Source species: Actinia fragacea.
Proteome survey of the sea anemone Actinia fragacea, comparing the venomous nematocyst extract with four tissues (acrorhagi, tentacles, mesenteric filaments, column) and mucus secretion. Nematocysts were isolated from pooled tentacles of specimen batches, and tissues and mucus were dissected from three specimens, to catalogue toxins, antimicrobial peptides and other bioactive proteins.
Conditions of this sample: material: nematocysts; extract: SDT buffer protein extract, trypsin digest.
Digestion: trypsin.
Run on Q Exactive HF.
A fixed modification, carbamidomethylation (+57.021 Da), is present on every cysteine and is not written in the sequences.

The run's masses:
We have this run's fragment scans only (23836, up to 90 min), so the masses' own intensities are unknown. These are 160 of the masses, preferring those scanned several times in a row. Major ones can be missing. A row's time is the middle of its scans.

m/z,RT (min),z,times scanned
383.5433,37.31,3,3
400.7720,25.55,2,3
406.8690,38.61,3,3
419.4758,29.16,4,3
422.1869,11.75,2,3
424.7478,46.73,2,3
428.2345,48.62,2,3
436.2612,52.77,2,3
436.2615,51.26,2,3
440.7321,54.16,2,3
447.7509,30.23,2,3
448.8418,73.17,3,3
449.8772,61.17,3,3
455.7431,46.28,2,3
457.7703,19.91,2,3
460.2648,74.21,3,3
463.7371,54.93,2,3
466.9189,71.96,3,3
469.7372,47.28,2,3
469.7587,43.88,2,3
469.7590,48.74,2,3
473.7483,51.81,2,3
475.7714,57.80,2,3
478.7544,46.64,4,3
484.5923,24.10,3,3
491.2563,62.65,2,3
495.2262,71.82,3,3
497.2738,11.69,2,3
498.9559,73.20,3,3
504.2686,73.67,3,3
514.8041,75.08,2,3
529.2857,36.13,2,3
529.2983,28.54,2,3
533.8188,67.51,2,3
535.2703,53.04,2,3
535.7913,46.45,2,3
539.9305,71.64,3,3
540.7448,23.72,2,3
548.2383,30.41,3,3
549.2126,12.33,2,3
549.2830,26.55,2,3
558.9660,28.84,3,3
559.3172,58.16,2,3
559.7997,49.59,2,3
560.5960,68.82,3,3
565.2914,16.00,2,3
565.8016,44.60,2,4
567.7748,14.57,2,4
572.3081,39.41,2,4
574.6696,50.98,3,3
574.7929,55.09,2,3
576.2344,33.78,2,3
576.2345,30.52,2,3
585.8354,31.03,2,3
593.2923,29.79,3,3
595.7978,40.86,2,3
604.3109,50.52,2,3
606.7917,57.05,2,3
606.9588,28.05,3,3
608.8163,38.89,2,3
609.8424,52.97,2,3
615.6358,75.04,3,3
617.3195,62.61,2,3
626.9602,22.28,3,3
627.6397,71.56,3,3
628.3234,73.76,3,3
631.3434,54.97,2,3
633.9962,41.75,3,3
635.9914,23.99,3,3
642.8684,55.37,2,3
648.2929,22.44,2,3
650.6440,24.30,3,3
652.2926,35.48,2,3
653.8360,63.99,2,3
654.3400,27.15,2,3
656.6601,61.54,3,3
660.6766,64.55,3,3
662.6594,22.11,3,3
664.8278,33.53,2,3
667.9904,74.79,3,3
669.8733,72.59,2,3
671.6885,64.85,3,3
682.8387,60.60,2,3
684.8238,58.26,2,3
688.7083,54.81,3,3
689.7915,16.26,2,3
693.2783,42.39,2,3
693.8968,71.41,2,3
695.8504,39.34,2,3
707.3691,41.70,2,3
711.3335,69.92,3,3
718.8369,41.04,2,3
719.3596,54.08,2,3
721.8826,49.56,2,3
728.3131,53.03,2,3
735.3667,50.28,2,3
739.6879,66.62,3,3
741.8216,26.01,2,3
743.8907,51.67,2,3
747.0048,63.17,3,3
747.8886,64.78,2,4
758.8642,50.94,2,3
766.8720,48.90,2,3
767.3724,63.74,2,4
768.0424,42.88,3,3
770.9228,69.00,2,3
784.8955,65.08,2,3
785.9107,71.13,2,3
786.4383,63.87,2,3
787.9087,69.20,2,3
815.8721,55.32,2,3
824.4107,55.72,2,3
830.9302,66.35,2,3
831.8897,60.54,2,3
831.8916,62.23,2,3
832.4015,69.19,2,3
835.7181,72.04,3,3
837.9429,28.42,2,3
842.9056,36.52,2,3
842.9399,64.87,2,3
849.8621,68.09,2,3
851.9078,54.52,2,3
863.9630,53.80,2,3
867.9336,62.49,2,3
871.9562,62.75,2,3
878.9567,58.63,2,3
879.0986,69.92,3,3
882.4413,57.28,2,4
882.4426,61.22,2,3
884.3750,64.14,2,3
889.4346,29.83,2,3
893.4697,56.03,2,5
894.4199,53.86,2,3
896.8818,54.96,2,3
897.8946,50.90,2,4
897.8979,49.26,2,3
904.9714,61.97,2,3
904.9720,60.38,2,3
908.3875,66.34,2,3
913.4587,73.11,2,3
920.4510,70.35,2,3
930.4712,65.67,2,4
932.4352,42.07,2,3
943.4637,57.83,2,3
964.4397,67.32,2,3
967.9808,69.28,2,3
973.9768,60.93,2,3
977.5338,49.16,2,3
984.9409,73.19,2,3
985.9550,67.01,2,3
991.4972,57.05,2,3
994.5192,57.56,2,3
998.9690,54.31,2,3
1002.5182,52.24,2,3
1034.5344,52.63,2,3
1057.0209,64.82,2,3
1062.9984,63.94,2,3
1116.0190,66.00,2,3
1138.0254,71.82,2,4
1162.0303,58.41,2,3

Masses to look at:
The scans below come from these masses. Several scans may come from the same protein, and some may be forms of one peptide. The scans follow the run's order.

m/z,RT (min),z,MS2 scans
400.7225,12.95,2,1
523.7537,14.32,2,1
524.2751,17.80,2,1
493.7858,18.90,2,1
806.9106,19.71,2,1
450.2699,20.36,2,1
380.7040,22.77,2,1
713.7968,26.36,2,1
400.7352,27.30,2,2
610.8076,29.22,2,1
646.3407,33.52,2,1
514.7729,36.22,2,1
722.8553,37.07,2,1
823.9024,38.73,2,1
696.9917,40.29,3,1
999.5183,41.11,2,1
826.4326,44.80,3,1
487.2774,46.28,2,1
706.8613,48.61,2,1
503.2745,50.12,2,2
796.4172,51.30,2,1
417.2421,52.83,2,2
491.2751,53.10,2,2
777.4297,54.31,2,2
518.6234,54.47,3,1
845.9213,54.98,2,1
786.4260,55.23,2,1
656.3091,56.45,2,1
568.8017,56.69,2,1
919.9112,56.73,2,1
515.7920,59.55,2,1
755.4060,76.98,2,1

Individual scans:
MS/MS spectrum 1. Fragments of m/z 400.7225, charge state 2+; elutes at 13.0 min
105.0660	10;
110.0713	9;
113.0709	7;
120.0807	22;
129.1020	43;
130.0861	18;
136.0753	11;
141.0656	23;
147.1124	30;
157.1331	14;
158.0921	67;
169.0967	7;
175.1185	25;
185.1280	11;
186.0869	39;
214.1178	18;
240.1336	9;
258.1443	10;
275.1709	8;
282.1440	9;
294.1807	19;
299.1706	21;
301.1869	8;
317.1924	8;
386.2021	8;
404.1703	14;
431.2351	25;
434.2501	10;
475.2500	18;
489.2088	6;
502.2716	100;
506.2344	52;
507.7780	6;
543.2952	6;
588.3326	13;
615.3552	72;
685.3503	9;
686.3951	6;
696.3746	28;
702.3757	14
What each peak is: 175.12 y1 +R, 317.19 y3 +AA, 431.24 y4 +N, 502.27 y5 +A, 615.36 y6 +L, 686.40 y7 +A, 186.09 b2 +NA, 299.17 b3 +L, 282.14 b3-NH3, 158.09 a2, 157.13 int. AL-CO, 185.13 int. AL
Putative peptide: NALANAAR (0.99)
Source protein: Talin-2-like (LOC116304195, A0A6P8IU60, Actinia tenebrosa)

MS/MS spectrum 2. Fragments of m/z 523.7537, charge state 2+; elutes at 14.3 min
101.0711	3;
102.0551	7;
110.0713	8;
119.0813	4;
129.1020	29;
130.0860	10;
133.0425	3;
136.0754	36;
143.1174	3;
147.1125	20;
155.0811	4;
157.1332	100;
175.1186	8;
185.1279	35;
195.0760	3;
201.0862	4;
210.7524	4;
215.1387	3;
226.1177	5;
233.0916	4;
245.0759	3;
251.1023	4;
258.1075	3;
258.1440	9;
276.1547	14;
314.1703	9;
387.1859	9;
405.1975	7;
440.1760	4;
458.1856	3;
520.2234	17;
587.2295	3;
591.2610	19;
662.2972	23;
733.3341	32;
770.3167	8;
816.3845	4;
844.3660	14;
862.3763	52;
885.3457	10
What each peak is: 147.11 y1 +K, 276.15 y2 +E, 405.20 y3 +E, 520.22 y4 +D, 591.26 y5 +A, 662.30 y6 +A, 733.33 y7 +A, 862.38 y8 +E, 185.13 b2 +AI, 314.17 b3 +E, 129.10 y1-H2O, 130.09 y1-NH3, 258.14 y2-H2O, 387.19 y3-H2O, 844.37 y8-H2O, 157.13 a2, 201.09 int. EA, 245.08 int. DE, 258.11 int. AAD, 102.06 Imm-E
Putative peptide: AIEAAADEEK (0.99)
Source protein: Talin-2-like (LOC116304195, A0A6P8IU60, Actinia tenebrosa)

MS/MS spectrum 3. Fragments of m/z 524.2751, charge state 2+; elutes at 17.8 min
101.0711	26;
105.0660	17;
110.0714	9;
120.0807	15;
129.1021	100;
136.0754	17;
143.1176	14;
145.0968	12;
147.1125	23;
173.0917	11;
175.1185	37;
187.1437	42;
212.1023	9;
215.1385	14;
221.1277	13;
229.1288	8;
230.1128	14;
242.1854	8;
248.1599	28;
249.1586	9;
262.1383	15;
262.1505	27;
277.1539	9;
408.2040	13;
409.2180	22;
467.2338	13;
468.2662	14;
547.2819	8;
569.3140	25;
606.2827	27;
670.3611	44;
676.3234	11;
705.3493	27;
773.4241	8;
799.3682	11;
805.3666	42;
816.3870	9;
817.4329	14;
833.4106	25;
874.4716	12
What each peak is: 175.12 y1 +R, 606.28 y5, 705.35 y6 +V, 833.41 y7 +Q, 215.14 b2 +TL, 816.39 y7-NH3, 408.20 y7-H2O++, 187.14 a2, 101.07 Imm-Q
Putative peptide: TLQVSENTR (0.99)
Source protein: Protein unc-45 homolog B (LOC116306886, A0A6P8J088, Actinia tenebrosa)

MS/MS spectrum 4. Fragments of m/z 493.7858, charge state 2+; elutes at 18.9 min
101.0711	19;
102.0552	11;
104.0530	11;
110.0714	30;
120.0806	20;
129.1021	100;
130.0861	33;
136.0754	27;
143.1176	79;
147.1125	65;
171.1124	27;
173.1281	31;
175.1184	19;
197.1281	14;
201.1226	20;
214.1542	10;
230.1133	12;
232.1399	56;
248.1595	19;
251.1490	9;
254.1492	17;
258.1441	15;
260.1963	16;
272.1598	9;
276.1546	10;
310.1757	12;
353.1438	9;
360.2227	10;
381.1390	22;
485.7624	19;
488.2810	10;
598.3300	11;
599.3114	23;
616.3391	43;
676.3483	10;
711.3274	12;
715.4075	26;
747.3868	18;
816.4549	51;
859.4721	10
What each peak is: 147.11 y1 +K, 360.22 y4 +GGV, 488.28 y5 +Q, 616.34 y6 +Q, 715.41 y7 +V, 816.45 y8 +T, 171.11 b2 +GI, 272.16 b3 +T, 129.10 y1-H2O, 130.09 y1-NH3, 599.31 y6-NH3, 254.15 b3-H2O, 143.12 a2, 173.13 int. TV-CO, 201.12 int. TV, 101.07 Imm-Q
Putative peptide: GITVQQGGVK (0.99)
Source protein: Protein unc-45 homolog B (LOC116306886, A0A6P8J088, Actinia tenebrosa)

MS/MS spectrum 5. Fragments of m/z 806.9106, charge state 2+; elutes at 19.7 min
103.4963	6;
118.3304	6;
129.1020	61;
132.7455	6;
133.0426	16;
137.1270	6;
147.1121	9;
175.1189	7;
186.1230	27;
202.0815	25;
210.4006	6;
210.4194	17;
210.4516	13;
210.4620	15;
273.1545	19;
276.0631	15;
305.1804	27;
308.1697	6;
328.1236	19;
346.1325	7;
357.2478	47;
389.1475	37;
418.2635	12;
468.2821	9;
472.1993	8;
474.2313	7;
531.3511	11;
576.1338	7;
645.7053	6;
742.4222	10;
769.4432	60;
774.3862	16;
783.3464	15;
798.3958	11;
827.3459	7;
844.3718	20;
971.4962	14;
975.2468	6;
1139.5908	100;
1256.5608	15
What each peak is: 147.11 y1 +K, 357.25 y3 +PL, 769.44 y7, 971.50 y9 +SD, 1139.59 y11 +PA, 202.08 b2 +NS, 346.13 b4 +SG, 474.23 b5 +K, 844.37 b9, 1256.56 b13, 129.10 y1-H2O, 468.28 y4-H2O, 328.12 b4-H2O, 827.35 b9-NH3, 798.40 parent-NH3++, 186.12 int. GK, 273.15 int. SGK
Putative peptide: NSSGKPASDPSVEPLK (0.90)
Source protein: Talin-2-like (LOC116304195, A0A6P8IU60, Actinia tenebrosa)

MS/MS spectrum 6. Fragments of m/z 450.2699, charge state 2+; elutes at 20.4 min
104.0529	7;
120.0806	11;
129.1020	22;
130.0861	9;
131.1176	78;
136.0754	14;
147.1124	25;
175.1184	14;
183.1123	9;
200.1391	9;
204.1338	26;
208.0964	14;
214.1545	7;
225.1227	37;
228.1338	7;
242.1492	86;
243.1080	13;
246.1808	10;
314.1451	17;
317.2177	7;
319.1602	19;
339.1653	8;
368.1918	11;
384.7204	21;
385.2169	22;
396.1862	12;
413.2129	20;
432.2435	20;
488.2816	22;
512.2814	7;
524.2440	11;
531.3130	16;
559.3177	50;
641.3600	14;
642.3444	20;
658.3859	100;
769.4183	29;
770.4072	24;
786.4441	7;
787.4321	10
What each peak is: 147.11 y1 +K, 246.18 y2 +V, 317.22 y3 +A, 488.28 y5 +GN, 559.32 y6 +A, 658.39 y7 +V, 786.44 y8 +Q, 242.15 b2 +LQ, 129.10 y1-H2O, 130.09 y1-NH3, 641.36 y7-NH3, 769.42 y8-NH3, 385.22 y8-NH3++, 225.12 b2-NH3, 214.15 a2, 200.14 int. QV-CO, 228.13 int. QV, 243.11 int. AGN, 314.15 int. AGNA
Putative peptide: LQVAGNAVK (0.99)
Source protein: Talin-2-like (LOC116304195, A0A6P8IU60, Actinia tenebrosa)
Likely also present: IQQVLDGK/2 at m/z 450.76, with 204.13 y2, 319.16 y3, 432.24 y4, 531.31 y5, 787.43 y7

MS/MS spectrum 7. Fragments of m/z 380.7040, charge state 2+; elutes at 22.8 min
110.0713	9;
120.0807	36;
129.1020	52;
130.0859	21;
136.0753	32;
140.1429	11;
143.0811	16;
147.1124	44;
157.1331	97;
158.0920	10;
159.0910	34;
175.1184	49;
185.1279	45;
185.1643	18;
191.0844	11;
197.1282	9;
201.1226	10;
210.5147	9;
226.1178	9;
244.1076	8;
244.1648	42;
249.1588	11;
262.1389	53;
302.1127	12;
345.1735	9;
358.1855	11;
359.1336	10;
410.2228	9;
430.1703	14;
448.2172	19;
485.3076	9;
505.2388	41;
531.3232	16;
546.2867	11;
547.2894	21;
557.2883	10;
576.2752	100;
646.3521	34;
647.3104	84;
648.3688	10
What each peak is: 147.11 y1 +K, 262.14 y2 +D, 448.22 y3 +W, 505.24 y4 +G, 576.28 y5 +A, 647.31 y6 +A, 185.13 b2 +LA, 129.10 y1-H2O, 130.09 y1-NH3, 157.13 a2, 143.08 int. AA, 244.11 int. GW, 302.11 int. WD, 359.13 int. GWD, 430.17 int. AGWD, 159.09 Imm-W
Putative peptide: LAAGWDK (0.99)
Source protein: Nicotinate phosphoribosyltransferase (LOC116290418, A0A6P8HA28, Actinia tenebrosa)

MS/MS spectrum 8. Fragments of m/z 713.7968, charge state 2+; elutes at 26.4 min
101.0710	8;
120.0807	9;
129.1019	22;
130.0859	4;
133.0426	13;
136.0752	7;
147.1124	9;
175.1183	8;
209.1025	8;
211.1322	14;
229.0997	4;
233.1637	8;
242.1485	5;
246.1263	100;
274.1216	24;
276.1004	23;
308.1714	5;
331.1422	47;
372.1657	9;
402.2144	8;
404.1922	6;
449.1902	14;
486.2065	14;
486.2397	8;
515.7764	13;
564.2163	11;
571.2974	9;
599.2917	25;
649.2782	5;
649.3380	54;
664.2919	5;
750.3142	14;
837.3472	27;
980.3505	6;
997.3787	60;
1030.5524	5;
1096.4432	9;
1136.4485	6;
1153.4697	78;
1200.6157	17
What each peak is: 175.12 y1 +R, 449.19 y3 +NC, 564.22 y4 +D, 750.31 y6 +SV, 837.35 y7 +S, 997.38 y8 +C, 1096.44 y9 +V, 1153.47 y10 +G, 274.12 b2 +CI, 331.14 b3 +G, 980.35 y8-NH3, 1136.45 y10-NH3, 133.04 a1, 246.13 a2
Putative peptide: CIGVCSSVDNCR (0.99)
Source protein: APOBEC1 complementation factor-like isoform X1 (LOC116308677, A0A6P8J4N6, Actinia tenebrosa)

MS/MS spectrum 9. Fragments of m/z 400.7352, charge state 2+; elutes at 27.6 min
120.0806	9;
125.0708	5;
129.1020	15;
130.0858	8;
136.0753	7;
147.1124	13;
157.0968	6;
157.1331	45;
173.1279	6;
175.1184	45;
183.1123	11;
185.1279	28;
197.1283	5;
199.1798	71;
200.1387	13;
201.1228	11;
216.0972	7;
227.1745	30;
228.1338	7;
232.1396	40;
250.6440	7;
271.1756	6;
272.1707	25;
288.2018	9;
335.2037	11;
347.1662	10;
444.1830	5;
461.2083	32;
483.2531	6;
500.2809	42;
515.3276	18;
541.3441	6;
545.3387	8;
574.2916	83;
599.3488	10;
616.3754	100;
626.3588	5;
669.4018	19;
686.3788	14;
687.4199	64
What each peak is: 175.12 y1 +R, 232.14 y2 +G, 545.34 y5 +SLI, 616.38 y6 +A, 599.35 y6-NH3, 157.10 a2, 228.13 a3
Putative peptide: SPASLIGR (0.95)
Source protein: Taurochenodeoxycholic 6 alpha-hydroxylase-like (LOC116301021, A0A6P8IGN3, Actinia tenebrosa)

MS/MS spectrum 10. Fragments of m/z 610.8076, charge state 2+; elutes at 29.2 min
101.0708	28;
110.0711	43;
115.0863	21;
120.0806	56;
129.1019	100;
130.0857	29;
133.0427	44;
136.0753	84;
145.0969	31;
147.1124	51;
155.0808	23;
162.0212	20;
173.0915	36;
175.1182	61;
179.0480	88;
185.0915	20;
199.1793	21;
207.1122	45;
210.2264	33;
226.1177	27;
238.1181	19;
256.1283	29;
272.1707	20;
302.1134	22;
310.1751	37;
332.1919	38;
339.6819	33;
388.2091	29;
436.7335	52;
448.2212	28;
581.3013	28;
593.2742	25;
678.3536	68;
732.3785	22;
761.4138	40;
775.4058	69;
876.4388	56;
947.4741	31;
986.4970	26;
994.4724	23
What each peak is: 175.12 y1 +R, 761.41 y7, 876.44 y8 +D, 947.47 y9 +A, 173.09 b2 +AT, 155.08 b2-H2O, 256.13 b3-H2O, 145.10 a2
Putative peptide: ATTADGSTILDR (0.90)
Source protein: COP9 signalosome complex subunit 4 (LOC116290742, A0A6P8HM42, Actinia tenebrosa)
Likely also present: SFGGPPPPPPDR/2 at m/z 610.80, with 581.30 y5, 678.35 y6, 775.41 y7, 986.50 y10

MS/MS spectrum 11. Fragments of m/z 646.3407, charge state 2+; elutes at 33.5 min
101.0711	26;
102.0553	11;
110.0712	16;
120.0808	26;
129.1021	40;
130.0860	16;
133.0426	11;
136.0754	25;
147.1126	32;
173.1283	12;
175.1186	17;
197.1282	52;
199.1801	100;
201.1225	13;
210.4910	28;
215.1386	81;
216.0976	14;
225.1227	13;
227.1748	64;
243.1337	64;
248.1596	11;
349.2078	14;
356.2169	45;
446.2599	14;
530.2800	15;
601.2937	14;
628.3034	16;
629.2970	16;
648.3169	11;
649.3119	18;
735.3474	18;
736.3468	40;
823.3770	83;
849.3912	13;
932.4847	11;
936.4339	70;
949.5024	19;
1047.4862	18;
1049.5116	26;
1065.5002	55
What each peak is: 147.11 y1 +K, 248.16 y2 +T, 349.21 y3 +T, 649.31 y6 +GDQ, 736.35 y7 +S, 823.38 y8 +S, 1065.50 y10 +EL, 227.17 b2 +LL, 356.22 b3 +E, 129.10 y1-H2O, 130.09 y1-NH3, 1047.49 y10-H2O, 199.18 a2, 173.13 int. LS-CO, 201.12 int. LS, 215.14 int. LE-CO, 225.12 int. LE-H2O, 243.13 int. LE, 101.07 Imm-Q, 102.06 Imm-E
Putative peptide: LLELSSGDQTTK (0.99)
Source protein: Tripartite motif-containing protein 3-like (LOC116300449, A0A6P8IEE5, Actinia tenebrosa)

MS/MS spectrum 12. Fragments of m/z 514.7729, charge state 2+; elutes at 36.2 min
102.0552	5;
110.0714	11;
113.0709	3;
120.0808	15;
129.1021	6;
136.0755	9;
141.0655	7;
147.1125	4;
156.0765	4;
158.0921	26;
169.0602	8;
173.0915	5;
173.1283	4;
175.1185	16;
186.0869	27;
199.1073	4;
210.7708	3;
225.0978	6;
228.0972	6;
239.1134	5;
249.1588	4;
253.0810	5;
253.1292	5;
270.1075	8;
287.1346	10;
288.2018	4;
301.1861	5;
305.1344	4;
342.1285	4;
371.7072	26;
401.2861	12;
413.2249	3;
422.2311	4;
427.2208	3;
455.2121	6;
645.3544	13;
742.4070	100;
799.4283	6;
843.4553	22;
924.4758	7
What each peak is: 175.12 y1 +R, 288.20 y2 +I, 401.29 y3 +L, 645.35 y5 +ED, 742.41 y6 +P, 371.71 y6++, 843.46 y7 +T, 422.23 y7++, 186.09 b2 +NA, 287.13 b3 +T, 413.22 y7-H2O++, 169.06 b2-NH3, 270.11 b3-NH3, 158.09 a2, 173.09 int. AT, 199.11 int. TP, 342.13 int. PED, 455.21 int. PEDL, 102.06 Imm-E
Putative peptide: NATPEDLIR (0.99)
Source protein: Talin-2-like (LOC116304195, A0A6P8IU60, Actinia tenebrosa)

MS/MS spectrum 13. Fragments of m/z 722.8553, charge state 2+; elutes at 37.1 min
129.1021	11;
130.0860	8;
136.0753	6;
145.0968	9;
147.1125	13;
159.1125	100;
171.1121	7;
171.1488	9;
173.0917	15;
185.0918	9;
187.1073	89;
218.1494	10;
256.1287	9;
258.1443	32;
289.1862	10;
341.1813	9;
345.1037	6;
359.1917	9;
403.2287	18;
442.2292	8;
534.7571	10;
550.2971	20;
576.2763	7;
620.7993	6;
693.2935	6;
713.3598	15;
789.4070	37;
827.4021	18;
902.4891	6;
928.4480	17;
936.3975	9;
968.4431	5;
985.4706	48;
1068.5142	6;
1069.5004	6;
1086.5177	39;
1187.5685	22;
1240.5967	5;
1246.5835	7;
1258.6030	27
What each peak is: 147.11 y1 +K, 218.15 y2 +A, 289.19 y3 +A, 403.23 y4 +N, 550.30 y5 +F, 713.36 y6 +Y, 827.40 y7 +N, 928.45 y8 +T, 985.47 y9 +G, 1086.52 y10 +T, 1187.57 y11 +T, 1258.60 y12 +A, 187.11 b2 +SV, 258.14 b3 +A, 359.19 b4 +T, 129.10 y1-H2O, 130.09 y1-NH3, 968.44 y9-NH3, 1068.51 y10-H2O, 1069.50 y10-NH3, 534.76 y10-H2O++, 1240.60 y12-H2O, 620.80 y12-H2O++, 341.18 b4-H2O, 442.23 b5-H2O, 159.11 a2, 145.10 int. AT-CO, 171.11 int. VA, 173.09 int. AT, 136.08 Imm-Y
Putative peptide: SVATTGTNYFNAAK (0.99)
Source protein: Talin-2-like (LOC116304195, A0A6P8IU60, Actinia tenebrosa)

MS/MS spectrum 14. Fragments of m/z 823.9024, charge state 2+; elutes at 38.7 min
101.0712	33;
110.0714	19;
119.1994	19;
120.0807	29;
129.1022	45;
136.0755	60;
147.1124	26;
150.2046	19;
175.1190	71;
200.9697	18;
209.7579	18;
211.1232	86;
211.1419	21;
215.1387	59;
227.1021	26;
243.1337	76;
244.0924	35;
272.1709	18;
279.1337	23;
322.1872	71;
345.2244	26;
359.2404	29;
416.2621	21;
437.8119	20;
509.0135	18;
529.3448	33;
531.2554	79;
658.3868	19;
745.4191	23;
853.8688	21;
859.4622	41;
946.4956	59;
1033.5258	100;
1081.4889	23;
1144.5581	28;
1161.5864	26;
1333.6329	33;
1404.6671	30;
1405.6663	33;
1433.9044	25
What each peak is: 175.12 y1 +R, 345.22 y3 +GL, 416.26 y4 +A, 529.34 y5 +L, 658.39 y6 +E, 745.42 y7 +S, 859.46 y8 +N, 946.50 y9 +S, 1033.53 y10 +S, 1161.59 y11 +Q, 1333.63 y13 +GD, 1404.67 y14 +A, 243.13 b2 +LE, 1144.56 y11-NH3, 215.14 a2, 244.09 int. DQ, 101.07 Imm-Q, 1405.67 y14 M+1
Putative peptide: LEAGDQSSNSELAGLR (0.99)
Source protein: Pre-mRNA-splicing regulator WTAP-like (LOC116295831, A0A6P8HW96, Actinia tenebrosa)

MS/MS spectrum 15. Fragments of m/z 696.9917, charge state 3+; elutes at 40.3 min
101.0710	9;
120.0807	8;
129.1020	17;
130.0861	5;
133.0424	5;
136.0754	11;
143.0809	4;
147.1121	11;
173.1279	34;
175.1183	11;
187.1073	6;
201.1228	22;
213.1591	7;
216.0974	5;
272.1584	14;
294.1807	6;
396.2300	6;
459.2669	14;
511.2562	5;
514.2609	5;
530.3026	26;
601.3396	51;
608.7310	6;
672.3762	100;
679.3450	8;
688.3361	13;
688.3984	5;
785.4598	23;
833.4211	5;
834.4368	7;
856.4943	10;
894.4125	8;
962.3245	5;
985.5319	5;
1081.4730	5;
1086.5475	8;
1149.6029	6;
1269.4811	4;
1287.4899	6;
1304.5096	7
What each peak is: 175.12 y1 +R, 459.27 y4 +NLG, 530.30 y5 +A, 601.34 y6 +A, 672.38 y7 +A, 785.46 y8 +I, 856.49 y9 +A, 1086.55 y11 +DD, 201.12 b2 +TV, 272.16 b3 +A, 514.26 b6 +AGN, 1304.51 b13, 1287.49 b13-NH3, 173.13 a2, 143.08 int. AA, 101.07 Imm-Q, 133.04 Imm-C(cam)
Putative peptide: TVAAGNSCNQDDAIAAANLGR (0.90)
Source protein: Talin-2-like (LOC116304195, A0A6P8IU60, Actinia tenebrosa)

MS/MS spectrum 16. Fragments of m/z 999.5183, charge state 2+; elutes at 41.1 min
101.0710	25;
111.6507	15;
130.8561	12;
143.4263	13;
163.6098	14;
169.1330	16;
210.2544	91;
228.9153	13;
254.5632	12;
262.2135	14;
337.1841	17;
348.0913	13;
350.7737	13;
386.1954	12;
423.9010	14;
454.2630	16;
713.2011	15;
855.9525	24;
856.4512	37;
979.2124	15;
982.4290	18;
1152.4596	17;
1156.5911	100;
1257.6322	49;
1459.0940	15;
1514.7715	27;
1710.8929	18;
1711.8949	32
What each peak is: none
Putative peptide: not identified

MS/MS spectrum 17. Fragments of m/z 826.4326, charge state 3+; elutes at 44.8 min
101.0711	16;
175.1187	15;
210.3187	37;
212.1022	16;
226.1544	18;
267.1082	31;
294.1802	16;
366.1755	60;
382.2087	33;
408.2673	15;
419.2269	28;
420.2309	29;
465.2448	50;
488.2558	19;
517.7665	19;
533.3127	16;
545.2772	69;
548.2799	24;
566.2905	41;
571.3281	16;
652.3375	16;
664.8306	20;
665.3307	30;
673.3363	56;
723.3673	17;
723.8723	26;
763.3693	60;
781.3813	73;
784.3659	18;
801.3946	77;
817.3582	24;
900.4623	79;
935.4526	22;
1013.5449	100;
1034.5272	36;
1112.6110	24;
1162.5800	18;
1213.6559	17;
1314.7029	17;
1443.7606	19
What each peak is: 175.12 y1 +R, 571.33 y5, 1034.53 b9, 517.77 b9++, 1162.58 b10 +Q, 101.07 Imm-Q
Putative peptide: INHVINDLDQAALASISEGLEPR via the M+2 peak (0.45) / IN[+0.9840]HVINDLDQAALASISEGLEPR via the M+1 peak (0.05) / something unlisted (0.50)
The 1 Da shift has two readings: isotope or deamidation.
Source protein: Talin-2-like (LOC116304195, A0A6P8IU60, Actinia tenebrosa), if the peptide is right

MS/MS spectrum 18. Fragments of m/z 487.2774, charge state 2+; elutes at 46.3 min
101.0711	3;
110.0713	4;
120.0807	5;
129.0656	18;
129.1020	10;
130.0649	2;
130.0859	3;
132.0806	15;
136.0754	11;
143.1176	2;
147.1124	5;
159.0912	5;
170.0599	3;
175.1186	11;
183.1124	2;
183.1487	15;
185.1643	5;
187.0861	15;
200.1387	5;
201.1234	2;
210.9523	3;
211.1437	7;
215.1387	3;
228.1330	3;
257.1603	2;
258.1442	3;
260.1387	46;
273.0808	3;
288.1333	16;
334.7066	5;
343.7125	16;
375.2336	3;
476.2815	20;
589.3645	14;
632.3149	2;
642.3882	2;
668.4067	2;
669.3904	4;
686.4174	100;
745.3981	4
What each peak is: 175.12 y1 +R, 375.23 y3 +TV, 476.28 y4 +T, 589.36 y5 +L, 686.42 y6 +P, 343.71 y6++, 288.13 b2 +TW, 257.16 y2-NH3, 668.41 y6-H2O, 669.39 y6-NH3, 334.71 y6-H2O++, 260.14 a2, 183.11 int. TV-H2O, 183.15 int. PL-CO, 201.12 int. TV, 211.14 int. PL, 215.14 int. LT, 159.09 Imm-W
Putative peptide: TWPLTTVR (0.99)
Source protein: Talin-2-like (LOC116304195, A0A6P8IU60, Actinia tenebrosa)

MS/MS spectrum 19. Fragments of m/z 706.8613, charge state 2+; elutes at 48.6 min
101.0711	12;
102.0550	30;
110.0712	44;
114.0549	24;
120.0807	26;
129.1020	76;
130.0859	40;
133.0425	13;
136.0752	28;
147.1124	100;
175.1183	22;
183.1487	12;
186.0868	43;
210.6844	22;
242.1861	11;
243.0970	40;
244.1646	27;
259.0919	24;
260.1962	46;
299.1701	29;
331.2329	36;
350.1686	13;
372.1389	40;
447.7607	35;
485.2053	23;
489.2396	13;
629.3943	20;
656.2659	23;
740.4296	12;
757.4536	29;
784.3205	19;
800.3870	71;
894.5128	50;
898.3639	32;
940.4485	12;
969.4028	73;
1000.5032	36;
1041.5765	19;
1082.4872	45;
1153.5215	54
What each peak is: 147.11 y1 +K, 260.20 y2 +L, 331.23 y3 +A, 629.39 y6 +NAL, 757.45 y7 +Q, 894.51 y8 +H, 447.76 y8++, 1041.58 y9 +F, 114.05 b1 +[+42.0106]-A, 243.10 b2 +E, 372.14 b3 +E, 656.27 b5 +FH, 784.32 b6 +Q, 898.36 b7 +N, 969.40 b8 +A, 485.21 b8++, 1082.49 b9 +L, 1153.52 b10 +A, 129.10 y1-H2O, 130.09 y1-NH3, 242.19 y2-H2O, 740.43 y7-NH3, 186.09 int. NA, 259.09 int. EE, 299.17 int. NAL, 101.07 Imm-Q, 102.06 Imm-E, 110.07 Imm-H, 120.08 Imm-F
Putative peptide: [+42.0106]-AEEFHQNALALK (0.99)
Source protein: Protein unc-45 homolog B (LOC116306886, A0A6P8J088, Actinia tenebrosa)

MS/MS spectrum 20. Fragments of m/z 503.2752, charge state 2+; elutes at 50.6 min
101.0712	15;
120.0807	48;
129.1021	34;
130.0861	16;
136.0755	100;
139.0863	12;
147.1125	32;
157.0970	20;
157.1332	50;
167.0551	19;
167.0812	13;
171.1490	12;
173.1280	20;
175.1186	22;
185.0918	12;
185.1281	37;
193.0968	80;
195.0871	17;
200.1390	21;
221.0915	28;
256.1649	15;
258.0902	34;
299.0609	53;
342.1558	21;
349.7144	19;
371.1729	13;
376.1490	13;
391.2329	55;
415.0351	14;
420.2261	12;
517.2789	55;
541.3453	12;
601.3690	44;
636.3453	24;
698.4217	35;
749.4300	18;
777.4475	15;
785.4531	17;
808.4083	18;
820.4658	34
What each peak is: 147.11 y1 +K, 391.23 y3 +PF, 601.37 y5 +PL, 698.42 y6 +P, 349.71 y6++, 785.45 y7 +S, 221.09 b2 +GY, 129.10 y1-H2O, 130.09 y1-NH3, 193.10 a2, 157.10 int. SP-CO, 167.08 int. SP-H2O, 185.09 int. SP, 120.08 Imm-F, 136.08 Imm-Y
Putative peptide: GYSPPLPFK (0.99)
Source protein: Protein unc-45 homolog B (LOC116306886, A0A6P8J088, Actinia tenebrosa)

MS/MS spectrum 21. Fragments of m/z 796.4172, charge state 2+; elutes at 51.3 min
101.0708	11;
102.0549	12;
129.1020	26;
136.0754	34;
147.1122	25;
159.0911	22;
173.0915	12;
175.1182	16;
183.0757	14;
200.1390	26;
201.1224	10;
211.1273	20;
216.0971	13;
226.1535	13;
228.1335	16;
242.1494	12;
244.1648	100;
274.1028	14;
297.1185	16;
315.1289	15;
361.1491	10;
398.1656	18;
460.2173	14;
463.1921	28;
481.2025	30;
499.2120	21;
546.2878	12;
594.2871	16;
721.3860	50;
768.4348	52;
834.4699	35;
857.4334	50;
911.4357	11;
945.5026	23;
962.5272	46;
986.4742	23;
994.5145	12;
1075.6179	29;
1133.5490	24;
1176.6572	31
What each peak is: 147.11 y1 +K, 244.16 y2 +P, 721.39 y7, 834.47 y8 +L, 962.53 y9 +Q, 1075.62 y10 +I, 1176.66 y11 +T, 315.13 b3 +EAN, 129.10 y1-H2O, 226.15 y2-H2O, 945.50 y9-NH3, 183.08 b2-H2O, 297.12 b3-H2O, 398.17 b4-H2O, 499.21 b5-H2O, 911.44 b9-NH3, 102.05 a1, 173.09 a2, 201.12 int. TV, 216.10 int. NT, 228.13 int. LGG, 242.15 int. IQ, 101.07 Imm-Q, 136.08 Imm-Y
Putative peptide: EANTTIQLGGYTVPK (0.99)
Source protein: Taurochenodeoxycholic 6 alpha-hydroxylase-like (LOC116301021, A0A6P8IGN3, Actinia tenebrosa)

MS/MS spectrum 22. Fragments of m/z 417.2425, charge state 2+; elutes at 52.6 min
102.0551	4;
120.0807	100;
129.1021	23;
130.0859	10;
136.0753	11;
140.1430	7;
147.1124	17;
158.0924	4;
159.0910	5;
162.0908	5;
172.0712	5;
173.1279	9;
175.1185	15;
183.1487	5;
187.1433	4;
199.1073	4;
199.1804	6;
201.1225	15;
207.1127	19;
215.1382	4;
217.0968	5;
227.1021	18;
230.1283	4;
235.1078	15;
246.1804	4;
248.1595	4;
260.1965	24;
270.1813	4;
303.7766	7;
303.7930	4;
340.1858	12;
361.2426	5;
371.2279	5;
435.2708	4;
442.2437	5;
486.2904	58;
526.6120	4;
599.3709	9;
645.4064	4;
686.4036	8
What each peak is: 147.11 y1 +K, 260.20 y2 +L, 486.29 y4 +PE, 599.37 y5 +I, 686.40 y6 +S, 235.11 b2 +FS, 129.10 y1-H2O, 130.09 y1-NH3, 371.23 y3-H2O, 217.10 b2-H2O, 207.11 a2, 173.13 int. SI-CO, 199.11 int. PE-CO, 201.12 int. SI, 227.10 int. PE, 340.19 int. IPE, 102.06 Imm-E, 120.08 Imm-F
Putative peptide: FSIPELK (0.99)
Source protein: V-type proton ATPase subunit C (LOC116298391, A0A6P8I469, Actinia tenebrosa)

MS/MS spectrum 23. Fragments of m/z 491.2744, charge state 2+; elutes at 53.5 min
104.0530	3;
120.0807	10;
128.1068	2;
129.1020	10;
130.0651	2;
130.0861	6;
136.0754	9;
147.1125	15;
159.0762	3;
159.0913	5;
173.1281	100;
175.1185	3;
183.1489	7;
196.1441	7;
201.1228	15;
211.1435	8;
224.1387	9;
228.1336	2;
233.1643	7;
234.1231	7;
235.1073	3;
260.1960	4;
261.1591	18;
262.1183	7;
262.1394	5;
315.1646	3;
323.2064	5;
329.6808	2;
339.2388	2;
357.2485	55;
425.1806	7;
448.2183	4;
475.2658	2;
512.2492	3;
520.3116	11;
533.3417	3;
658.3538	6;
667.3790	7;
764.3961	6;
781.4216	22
What each peak is: 147.11 y1 +K, 260.20 y2 +L, 357.25 y3 +P, 520.31 y4 +Y, 667.38 y5 +F, 781.42 y6 +N, 201.12 b2 +SL, 315.16 b3 +N, 129.10 y1-H2O, 130.09 y1-NH3, 339.24 y3-H2O, 764.40 y6-NH3, 173.13 a2, 183.15 int. PL-CO, 211.14 int. PL, 228.13 int. LN, 234.12 int. NF-CO, 262.12 int. NF, 425.18 int. NFY, 120.08 Imm-F, 136.08 Imm-Y
Putative peptide: SLNFYPLK (0.99)
Source protein: Talin-2-like (LOC116304195, A0A6P8IU60, Actinia tenebrosa)

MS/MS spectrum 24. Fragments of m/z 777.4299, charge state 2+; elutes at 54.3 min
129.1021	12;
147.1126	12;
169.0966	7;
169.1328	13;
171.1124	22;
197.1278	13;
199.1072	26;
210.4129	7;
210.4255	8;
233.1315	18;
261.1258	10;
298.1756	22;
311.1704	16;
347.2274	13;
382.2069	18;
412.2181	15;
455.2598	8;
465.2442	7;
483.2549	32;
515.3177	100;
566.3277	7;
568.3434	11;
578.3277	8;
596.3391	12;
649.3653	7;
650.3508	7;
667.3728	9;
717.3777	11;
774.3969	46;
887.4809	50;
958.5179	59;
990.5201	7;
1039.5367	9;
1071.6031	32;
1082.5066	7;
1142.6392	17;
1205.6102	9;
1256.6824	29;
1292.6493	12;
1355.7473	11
What each peak is: 147.11 y1 +K, 347.23 y3 +SL, 515.32 y5 +PA, 717.38 y7 +SD, 774.40 y8 +G, 887.48 y9 +L, 958.52 y10 +A, 1071.60 y11 +L, 1142.64 y12 +A, 1256.68 y13 +N, 1355.75 y14 +V, 199.11 b2 +TP, 298.18 b3 +V, 412.22 b4 +N, 483.25 b5 +A, 596.34 b6 +L, 667.37 b7 +A, 1039.54 b11, 129.10 y1-H2O, 465.24 b5-H2O, 578.33 b6-H2O, 649.37 b7-H2O, 650.35 b7-NH3, 171.11 a2, 455.26 a5, 568.34 a6, 169.10 int. PA, 169.13 int. PV-CO, 197.13 int. PV, 311.17 int. PVN, 382.21 int. PVNA, 566.33 int. PVNALA
Putative peptide: TPVNALALGSDPASLK (0.99)
Source protein: Talin-2-like (LOC116304195, A0A6P8IU60, Actinia tenebrosa)

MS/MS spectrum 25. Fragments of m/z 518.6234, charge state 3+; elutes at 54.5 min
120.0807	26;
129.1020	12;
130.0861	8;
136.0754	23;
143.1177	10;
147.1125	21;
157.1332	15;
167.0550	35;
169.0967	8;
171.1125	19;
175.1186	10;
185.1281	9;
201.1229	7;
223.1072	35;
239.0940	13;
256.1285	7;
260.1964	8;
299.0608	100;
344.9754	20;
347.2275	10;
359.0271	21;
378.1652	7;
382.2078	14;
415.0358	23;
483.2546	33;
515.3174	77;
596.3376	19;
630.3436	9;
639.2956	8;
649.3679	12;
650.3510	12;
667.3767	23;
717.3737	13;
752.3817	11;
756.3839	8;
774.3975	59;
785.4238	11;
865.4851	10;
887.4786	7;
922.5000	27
Same neutral mass as scan 24, in a different charge state and at about the same time. The peaks in common include scan 24's b6, b7, y1, y3, y5, y7, y8 and y9.
What each peak is: 147.11 y1 +K, 260.20 y2 +L, 347.23 y3 +S, 515.32 y5 +PA, 630.34 y6 +D, 717.37 y7 +S, 774.40 y8 +G, 887.48 y9 +L, 483.25 b5, 596.34 b6 +L, 667.38 b7 +A, 129.10 y1-H2O, 130.09 y1-NH3, 201.12 y4-NH3++, 756.38 y8-H2O, 649.37 b7-H2O, 650.35 b7-NH3, 171.11 a2, 157.13 int. AL-CO, 169.10 int. PA, 185.13 int. AL, 256.13 int. PAS, 382.21 int. PVNA
Putative peptide: TPVNALALGSDPASLK (0.99)
Source protein: Talin-2-like (LOC116304195, A0A6P8IU60, Actinia tenebrosa)

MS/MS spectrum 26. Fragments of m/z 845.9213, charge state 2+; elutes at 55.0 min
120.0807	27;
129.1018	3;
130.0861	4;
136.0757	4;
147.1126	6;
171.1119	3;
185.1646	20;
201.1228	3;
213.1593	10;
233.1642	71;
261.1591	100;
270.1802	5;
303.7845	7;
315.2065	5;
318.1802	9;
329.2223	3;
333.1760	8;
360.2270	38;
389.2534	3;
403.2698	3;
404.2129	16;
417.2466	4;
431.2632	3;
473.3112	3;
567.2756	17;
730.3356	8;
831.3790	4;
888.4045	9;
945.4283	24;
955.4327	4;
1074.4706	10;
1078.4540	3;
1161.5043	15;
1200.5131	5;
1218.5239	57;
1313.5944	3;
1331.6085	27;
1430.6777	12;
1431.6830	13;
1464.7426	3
What each peak is: 147.11 y1 +K, 333.18 y3 +GE, 404.21 y4 +A, 567.28 y5 +Y, 730.34 y6 +Y, 831.38 y7 +T, 888.40 y8 +G, 945.43 y9 +G, 1074.47 y10 +E, 1161.50 y11 +S, 1218.52 y12 +G, 1331.61 y13 +L, 1430.68 y14 +V, 261.16 b2 +FI, 360.23 b3 +V, 473.31 b4 +L, 129.10 y1-H2O, 130.09 y1-NH3, 1200.51 y12-H2O, 1313.59 y13-H2O, 233.16 a2, 171.11 int. LG, 185.16 int. IV-CO, 213.16 int. IV, 270.18 int. VLG, 120.08 Imm-F, 136.08 Imm-Y, 1431.68 y14 M+1
Putative peptide: FIVLGSEGGTYYAGEK (0.99)
Source protein: RNA-binding protein RO60 (LOC116296927, A0A6P8HZQ9, Actinia tenebrosa)

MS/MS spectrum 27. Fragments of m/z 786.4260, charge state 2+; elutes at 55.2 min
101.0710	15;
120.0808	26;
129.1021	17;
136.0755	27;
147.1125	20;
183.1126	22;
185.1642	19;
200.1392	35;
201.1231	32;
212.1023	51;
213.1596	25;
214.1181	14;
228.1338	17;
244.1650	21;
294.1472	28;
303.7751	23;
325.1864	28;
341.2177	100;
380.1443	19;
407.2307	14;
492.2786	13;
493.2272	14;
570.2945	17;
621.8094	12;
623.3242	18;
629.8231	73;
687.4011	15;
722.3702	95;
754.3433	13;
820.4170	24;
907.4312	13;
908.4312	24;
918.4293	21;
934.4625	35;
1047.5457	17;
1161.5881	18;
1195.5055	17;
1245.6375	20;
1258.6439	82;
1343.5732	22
What each peak is: 147.11 y1 +K, 244.17 y2 +P, 341.22 y3 +P, 820.42 y7, 934.46 y8 +N, 1047.55 y9 +L, 1161.59 y10 +N, 1258.64 y11 +P, 629.82 y11++, 201.12 b2 +IS, 129.10 y1-H2O, 183.11 b2-H2O, 200.14 int. NL-CO, 212.10 int. PN, 228.13 int. NL, 325.19 int. IPN, 101.07 Imm-Q, 136.08 Imm-Y
Putative peptide: ISIPNLNSTYQPPK (0.99)
Source protein: APOBEC1 complementation factor-like isoform X1 (LOC116308677, A0A6P8J4N6, Actinia tenebrosa)

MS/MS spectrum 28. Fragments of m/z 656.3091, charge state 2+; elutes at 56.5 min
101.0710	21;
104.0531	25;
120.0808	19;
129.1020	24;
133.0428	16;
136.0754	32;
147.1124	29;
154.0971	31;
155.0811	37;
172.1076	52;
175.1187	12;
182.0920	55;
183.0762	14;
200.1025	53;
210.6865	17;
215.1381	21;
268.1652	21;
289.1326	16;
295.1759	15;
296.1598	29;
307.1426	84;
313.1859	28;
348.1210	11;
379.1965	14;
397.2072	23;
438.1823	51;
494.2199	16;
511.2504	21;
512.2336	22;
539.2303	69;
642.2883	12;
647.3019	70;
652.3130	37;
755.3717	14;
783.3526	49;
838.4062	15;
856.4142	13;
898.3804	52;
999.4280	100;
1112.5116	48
What each peak is: 147.11 y1 +K, 307.14 y2 +C, 438.18 y3 +M, 539.23 y4 +T, 652.31 y5 +L, 783.35 y6 +M, 898.38 y7 +D, 999.43 y8 +T, 1112.51 y9 +I, 200.10 b2 +QA, 313.19 b3 +I, 129.10 y1-H2O, 289.13 y2-H2O, 182.09 b2-H2O, 183.08 b2-NH3, 295.18 b3-H2O, 296.16 b3-NH3, 397.21 b4-NH3, 511.25 b5-H2O, 512.23 b5-NH3, 642.29 b6-H2O, 755.37 b7-H2O, 856.41 b8-H2O, 101.07 a1, 172.11 a2, 647.30 parent-H2O++, 215.14 int. IT, 348.12 int. TDM, 104.05 Imm-M, 133.04 Imm-C(cam)
Putative peptide: QAITDMLTMCK (0.99)
Source protein: Talin-2-like (LOC116304195, A0A6P8IU60, Actinia tenebrosa)

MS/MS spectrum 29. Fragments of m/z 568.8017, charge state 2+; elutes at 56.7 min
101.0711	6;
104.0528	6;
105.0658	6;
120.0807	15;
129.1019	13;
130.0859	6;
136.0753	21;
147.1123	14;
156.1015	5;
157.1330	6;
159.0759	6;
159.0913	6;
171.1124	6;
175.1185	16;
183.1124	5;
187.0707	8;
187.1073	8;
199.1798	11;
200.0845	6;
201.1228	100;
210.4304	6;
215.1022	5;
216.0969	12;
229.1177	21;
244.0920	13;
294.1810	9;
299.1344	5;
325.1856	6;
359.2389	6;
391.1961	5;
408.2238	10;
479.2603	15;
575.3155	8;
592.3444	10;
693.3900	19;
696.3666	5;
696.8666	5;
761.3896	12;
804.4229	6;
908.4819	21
What each peak is: 147.11 y1 +K, 294.18 y2 +F, 408.22 y3 +N, 479.26 y4 +A, 592.34 y5 +L, 693.39 y6 +T, 908.48 y8 +SQ, 229.12 b2 +DI, 129.10 y1-H2O, 130.09 y1-NH3, 391.20 y3-NH3, 575.32 y5-NH3, 804.42 y7-NH3, 201.12 a2, 216.10 int. SQ, 101.07 Imm-Q, 120.08 Imm-F
Putative peptide: DISQTLANFK (0.99)
Source protein: Katanin p60 ATPase-containing subunit A1 (LOC116302302, A0A6P8IKH1, Actinia tenebrosa)

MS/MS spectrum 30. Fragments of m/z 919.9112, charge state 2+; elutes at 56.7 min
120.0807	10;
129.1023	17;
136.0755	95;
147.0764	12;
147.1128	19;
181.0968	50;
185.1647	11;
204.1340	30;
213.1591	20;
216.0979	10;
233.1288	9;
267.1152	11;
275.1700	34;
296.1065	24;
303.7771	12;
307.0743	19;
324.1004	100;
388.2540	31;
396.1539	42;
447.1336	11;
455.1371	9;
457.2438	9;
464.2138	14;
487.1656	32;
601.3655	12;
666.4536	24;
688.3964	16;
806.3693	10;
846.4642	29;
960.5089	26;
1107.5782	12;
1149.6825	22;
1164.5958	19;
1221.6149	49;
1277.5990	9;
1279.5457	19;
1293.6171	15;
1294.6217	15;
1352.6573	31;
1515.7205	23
What each peak is: 147.11 y1 +K, 204.13 y2 +G, 275.17 y3 +A, 388.25 y4 +L, 601.37 y6 +NV, 688.40 y7 +S, 846.46 y9 +GT, 960.51 y10 +N, 1107.58 y11 +F, 1164.60 y12 +G, 1221.61 y13 +G, 1352.66 y14 +M, 1515.72 y15 +Y, 324.10 b2 +YC, 487.17 b3 +Y, 129.10 y1-H2O, 296.11 a2, 185.16 int. VL-CO, 213.16 int. VL, 455.14 int. CYM, 120.08 Imm-F, 136.08 Imm-Y
Putative peptide: YCYMGGFNGTSNVLAGK (0.99)
Source protein: Nicotinate phosphoribosyltransferase (LOC116290418, A0A6P8HA28, Actinia tenebrosa)

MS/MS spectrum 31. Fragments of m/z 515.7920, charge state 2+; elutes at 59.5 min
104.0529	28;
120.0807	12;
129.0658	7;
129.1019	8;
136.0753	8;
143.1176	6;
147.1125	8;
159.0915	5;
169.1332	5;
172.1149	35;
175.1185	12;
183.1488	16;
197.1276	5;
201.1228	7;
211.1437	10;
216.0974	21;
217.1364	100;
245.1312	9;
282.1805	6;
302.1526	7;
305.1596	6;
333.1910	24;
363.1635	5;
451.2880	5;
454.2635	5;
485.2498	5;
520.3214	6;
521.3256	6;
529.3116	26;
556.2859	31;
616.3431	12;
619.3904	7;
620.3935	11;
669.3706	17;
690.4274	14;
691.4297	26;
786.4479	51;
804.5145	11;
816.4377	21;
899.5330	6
What each peak is: 147.11 y1 +K, 333.19 y2 +W, 529.31 y4 +PV, 616.34 y5 +S, 786.45 y7 +GL, 899.53 y8 +I, 245.13 b2 +MI, 302.15 b3 +G, 129.10 y1-H2O, 217.14 a2, 169.13 int. PV-CO, 197.13 int. PV, 201.12 int. LS, 104.05 Imm-M, 159.09 Imm-W
Putative peptide: MIGLSPVWK (0.99)
Source protein: V-type proton ATPase subunit C (LOC116298391, A0A6P8I469, Actinia tenebrosa)

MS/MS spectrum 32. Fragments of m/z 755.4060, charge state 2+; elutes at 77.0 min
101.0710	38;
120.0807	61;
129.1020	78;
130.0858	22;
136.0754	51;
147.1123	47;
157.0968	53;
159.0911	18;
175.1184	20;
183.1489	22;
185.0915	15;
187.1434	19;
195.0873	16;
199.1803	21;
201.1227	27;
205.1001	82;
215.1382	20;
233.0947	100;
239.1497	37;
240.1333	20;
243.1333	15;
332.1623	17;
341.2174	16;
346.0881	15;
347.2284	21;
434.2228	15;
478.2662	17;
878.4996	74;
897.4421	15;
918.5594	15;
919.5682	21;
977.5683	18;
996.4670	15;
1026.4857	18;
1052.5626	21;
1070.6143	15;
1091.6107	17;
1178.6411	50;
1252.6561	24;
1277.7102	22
What each peak is: 147.11 y1 +K, 347.23 y3 +TV, 478.27 y4 +M, 878.50 y8, 977.57 y9 +V, 1091.61 y10 +N, 1178.64 y11 +S, 1277.71 y12 +V, 233.09 b2 +TM, 332.16 b3 +V, 129.10 y1-H2O, 130.09 y1-NH3, 205.10 a2, 201.12 int. SL
Putative peptide: TMVSNVSSLLMTVK (0.99)
Source protein: Talin-2-like (LOC116304195, A0A6P8IU60, Actinia tenebrosa)

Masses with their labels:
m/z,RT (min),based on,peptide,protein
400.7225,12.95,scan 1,NALANAAR,Talin-2-like (A0A6P8IU60)
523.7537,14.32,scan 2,AIEAAADEEK,Talin-2-like (A0A6P8IU60)
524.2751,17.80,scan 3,TLQVSENTR,Protein unc-45 homolog B (A0A6P8J088)
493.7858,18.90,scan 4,GITVQQGGVK,Protein unc-45 homolog B (A0A6P8J088)
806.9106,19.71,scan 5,NSSGKPASDPSVEPLK,Talin-2-like (A0A6P8IU60)
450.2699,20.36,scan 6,LQVAGNAVK,Talin-2-like (A0A6P8IU60)
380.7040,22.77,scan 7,LAAGWDK,Nicotinate phosphoribosyltransferase (A0A6P8HA28)
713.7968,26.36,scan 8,CIGVCSSVDNCR,APOBEC1 complementation factor-like isoform X1 (A0A6P8J4N6)
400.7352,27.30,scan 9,SPASLIGR,Taurochenodeoxycholic 6 alpha-hydroxylase-like (A0A6P8IGN3)
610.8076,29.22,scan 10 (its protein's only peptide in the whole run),ATTADGSTILDR,COP9 signalosome complex subunit 4 (A0A6P8HM42) (rests on one peptide)
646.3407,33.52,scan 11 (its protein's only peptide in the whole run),LLELSSGDQTTK,Tripartite motif-containing protein 3-like (A0A6P8IEE5) (rests on one peptide)
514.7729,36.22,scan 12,NATPEDLIR,Talin-2-like (A0A6P8IU60)
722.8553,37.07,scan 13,SVATTGTNYFNAAK,Talin-2-like (A0A6P8IU60)
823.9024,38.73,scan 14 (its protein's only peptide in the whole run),LEAGDQSSNSELAGLR,Pre-mRNA-splicing regulator WTAP-like (A0A6P8HW96) (rests on one peptide)
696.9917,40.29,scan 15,TVAAGNSCNQDDAIAAANLGR,Talin-2-like (A0A6P8IU60)
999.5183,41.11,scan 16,not assigned,-
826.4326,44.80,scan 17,INHVINDLDQAALASISEGLEPR via the M+2 peak (only a guess),"Talin-2-like (A0A6P8IU60), if the peptide is right"
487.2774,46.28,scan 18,TWPLTTVR,Talin-2-like (A0A6P8IU60)
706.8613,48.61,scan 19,[+42.0106]-AEEFHQNALALK,Protein unc-45 homolog B (A0A6P8J088)
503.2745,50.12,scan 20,GYSPPLPFK,Protein unc-45 homolog B (A0A6P8J088)
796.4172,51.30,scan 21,EANTTIQLGGYTVPK,Taurochenodeoxycholic 6 alpha-hydroxylase-like (A0A6P8IGN3)
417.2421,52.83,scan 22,FSIPELK,V-type proton ATPase subunit C (A0A6P8I469)
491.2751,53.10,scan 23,SLNFYPLK,Talin-2-like (A0A6P8IU60)
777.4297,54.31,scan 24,TPVNALALGSDPASLK,Talin-2-like (A0A6P8IU60)
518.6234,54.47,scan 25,TPVNALALGSDPASLK,Talin-2-like (A0A6P8IU60)
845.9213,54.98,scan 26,FIVLGSEGGTYYAGEK,RNA-binding protein RO60 (A0A6P8HZQ9)
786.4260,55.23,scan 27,ISIPNLNSTYQPPK,APOBEC1 complementation factor-like isoform X1 (A0A6P8J4N6)
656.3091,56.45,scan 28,QAITDMLTMCK,Talin-2-like (A0A6P8IU60)
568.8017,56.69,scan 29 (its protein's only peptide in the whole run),DISQTLANFK,Katanin p60 ATPase-containing subunit A1 (A0A6P8IKH1) (rests on one peptide)
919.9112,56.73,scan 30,YCYMGGFNGTSNVLAGK,Nicotinate phosphoribosyltransferase (A0A6P8HA28)
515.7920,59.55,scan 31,MIGLSPVWK,V-type proton ATPase subunit C (A0A6P8I469)
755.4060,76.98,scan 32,TMVSNVSSLLMTVK,Talin-2-like (A0A6P8IU60)

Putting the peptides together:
- Scans 1, 2, 5, 6, 12, 13, 15, 18, 23, 24, 25, 28 and 32: 12 peptides of Talin-2-like (LOC116304195, A0A6P8IU60, Actinia tenebrosa). These scans cover residues 68-75, 361-368, 535-550, 1087-1096, 1354-1361, 1626-1639, 2128-2143, 2148-2161, 2197-2205, 2217-2248 and 2483-2491 of its 2562 residues. Scan 17 may belong here too.
- Scans 3, 4, 19 and 20: 4 peptides of Protein unc-45 homolog B (LOC116306886, A0A6P8J088, Actinia tenebrosa). These scans cover residues 2-13, 281-289, 364-372 and 682-691 of its 945 residues.
- Scans 7 and 30: 2 peptides of Nicotinate phosphoribosyltransferase (LOC116290418, A0A6P8HA28, Actinia tenebrosa). These scans cover residues 152-158 and 180-196 of its 539 residues.
- Scans 8 and 27: 2 peptides of APOBEC1 complementation factor-like isoform X1 (LOC116308677, A0A6P8J4N6, Actinia tenebrosa). These scans cover residues 148-159 and 503-516 of its 641 residues.
- Scans 9 and 21: 2 peptides of Taurochenodeoxycholic 6 alpha-hydroxylase-like (LOC116301021, A0A6P8IGN3, Actinia tenebrosa). These scans cover residues 385-407 of its 440 residues.
- Scans 22 and 31: 2 peptides of V-type proton ATPase subunit C (LOC116298391, A0A6P8I469, Actinia tenebrosa). These scans cover residues 26-41 of its 442 residues.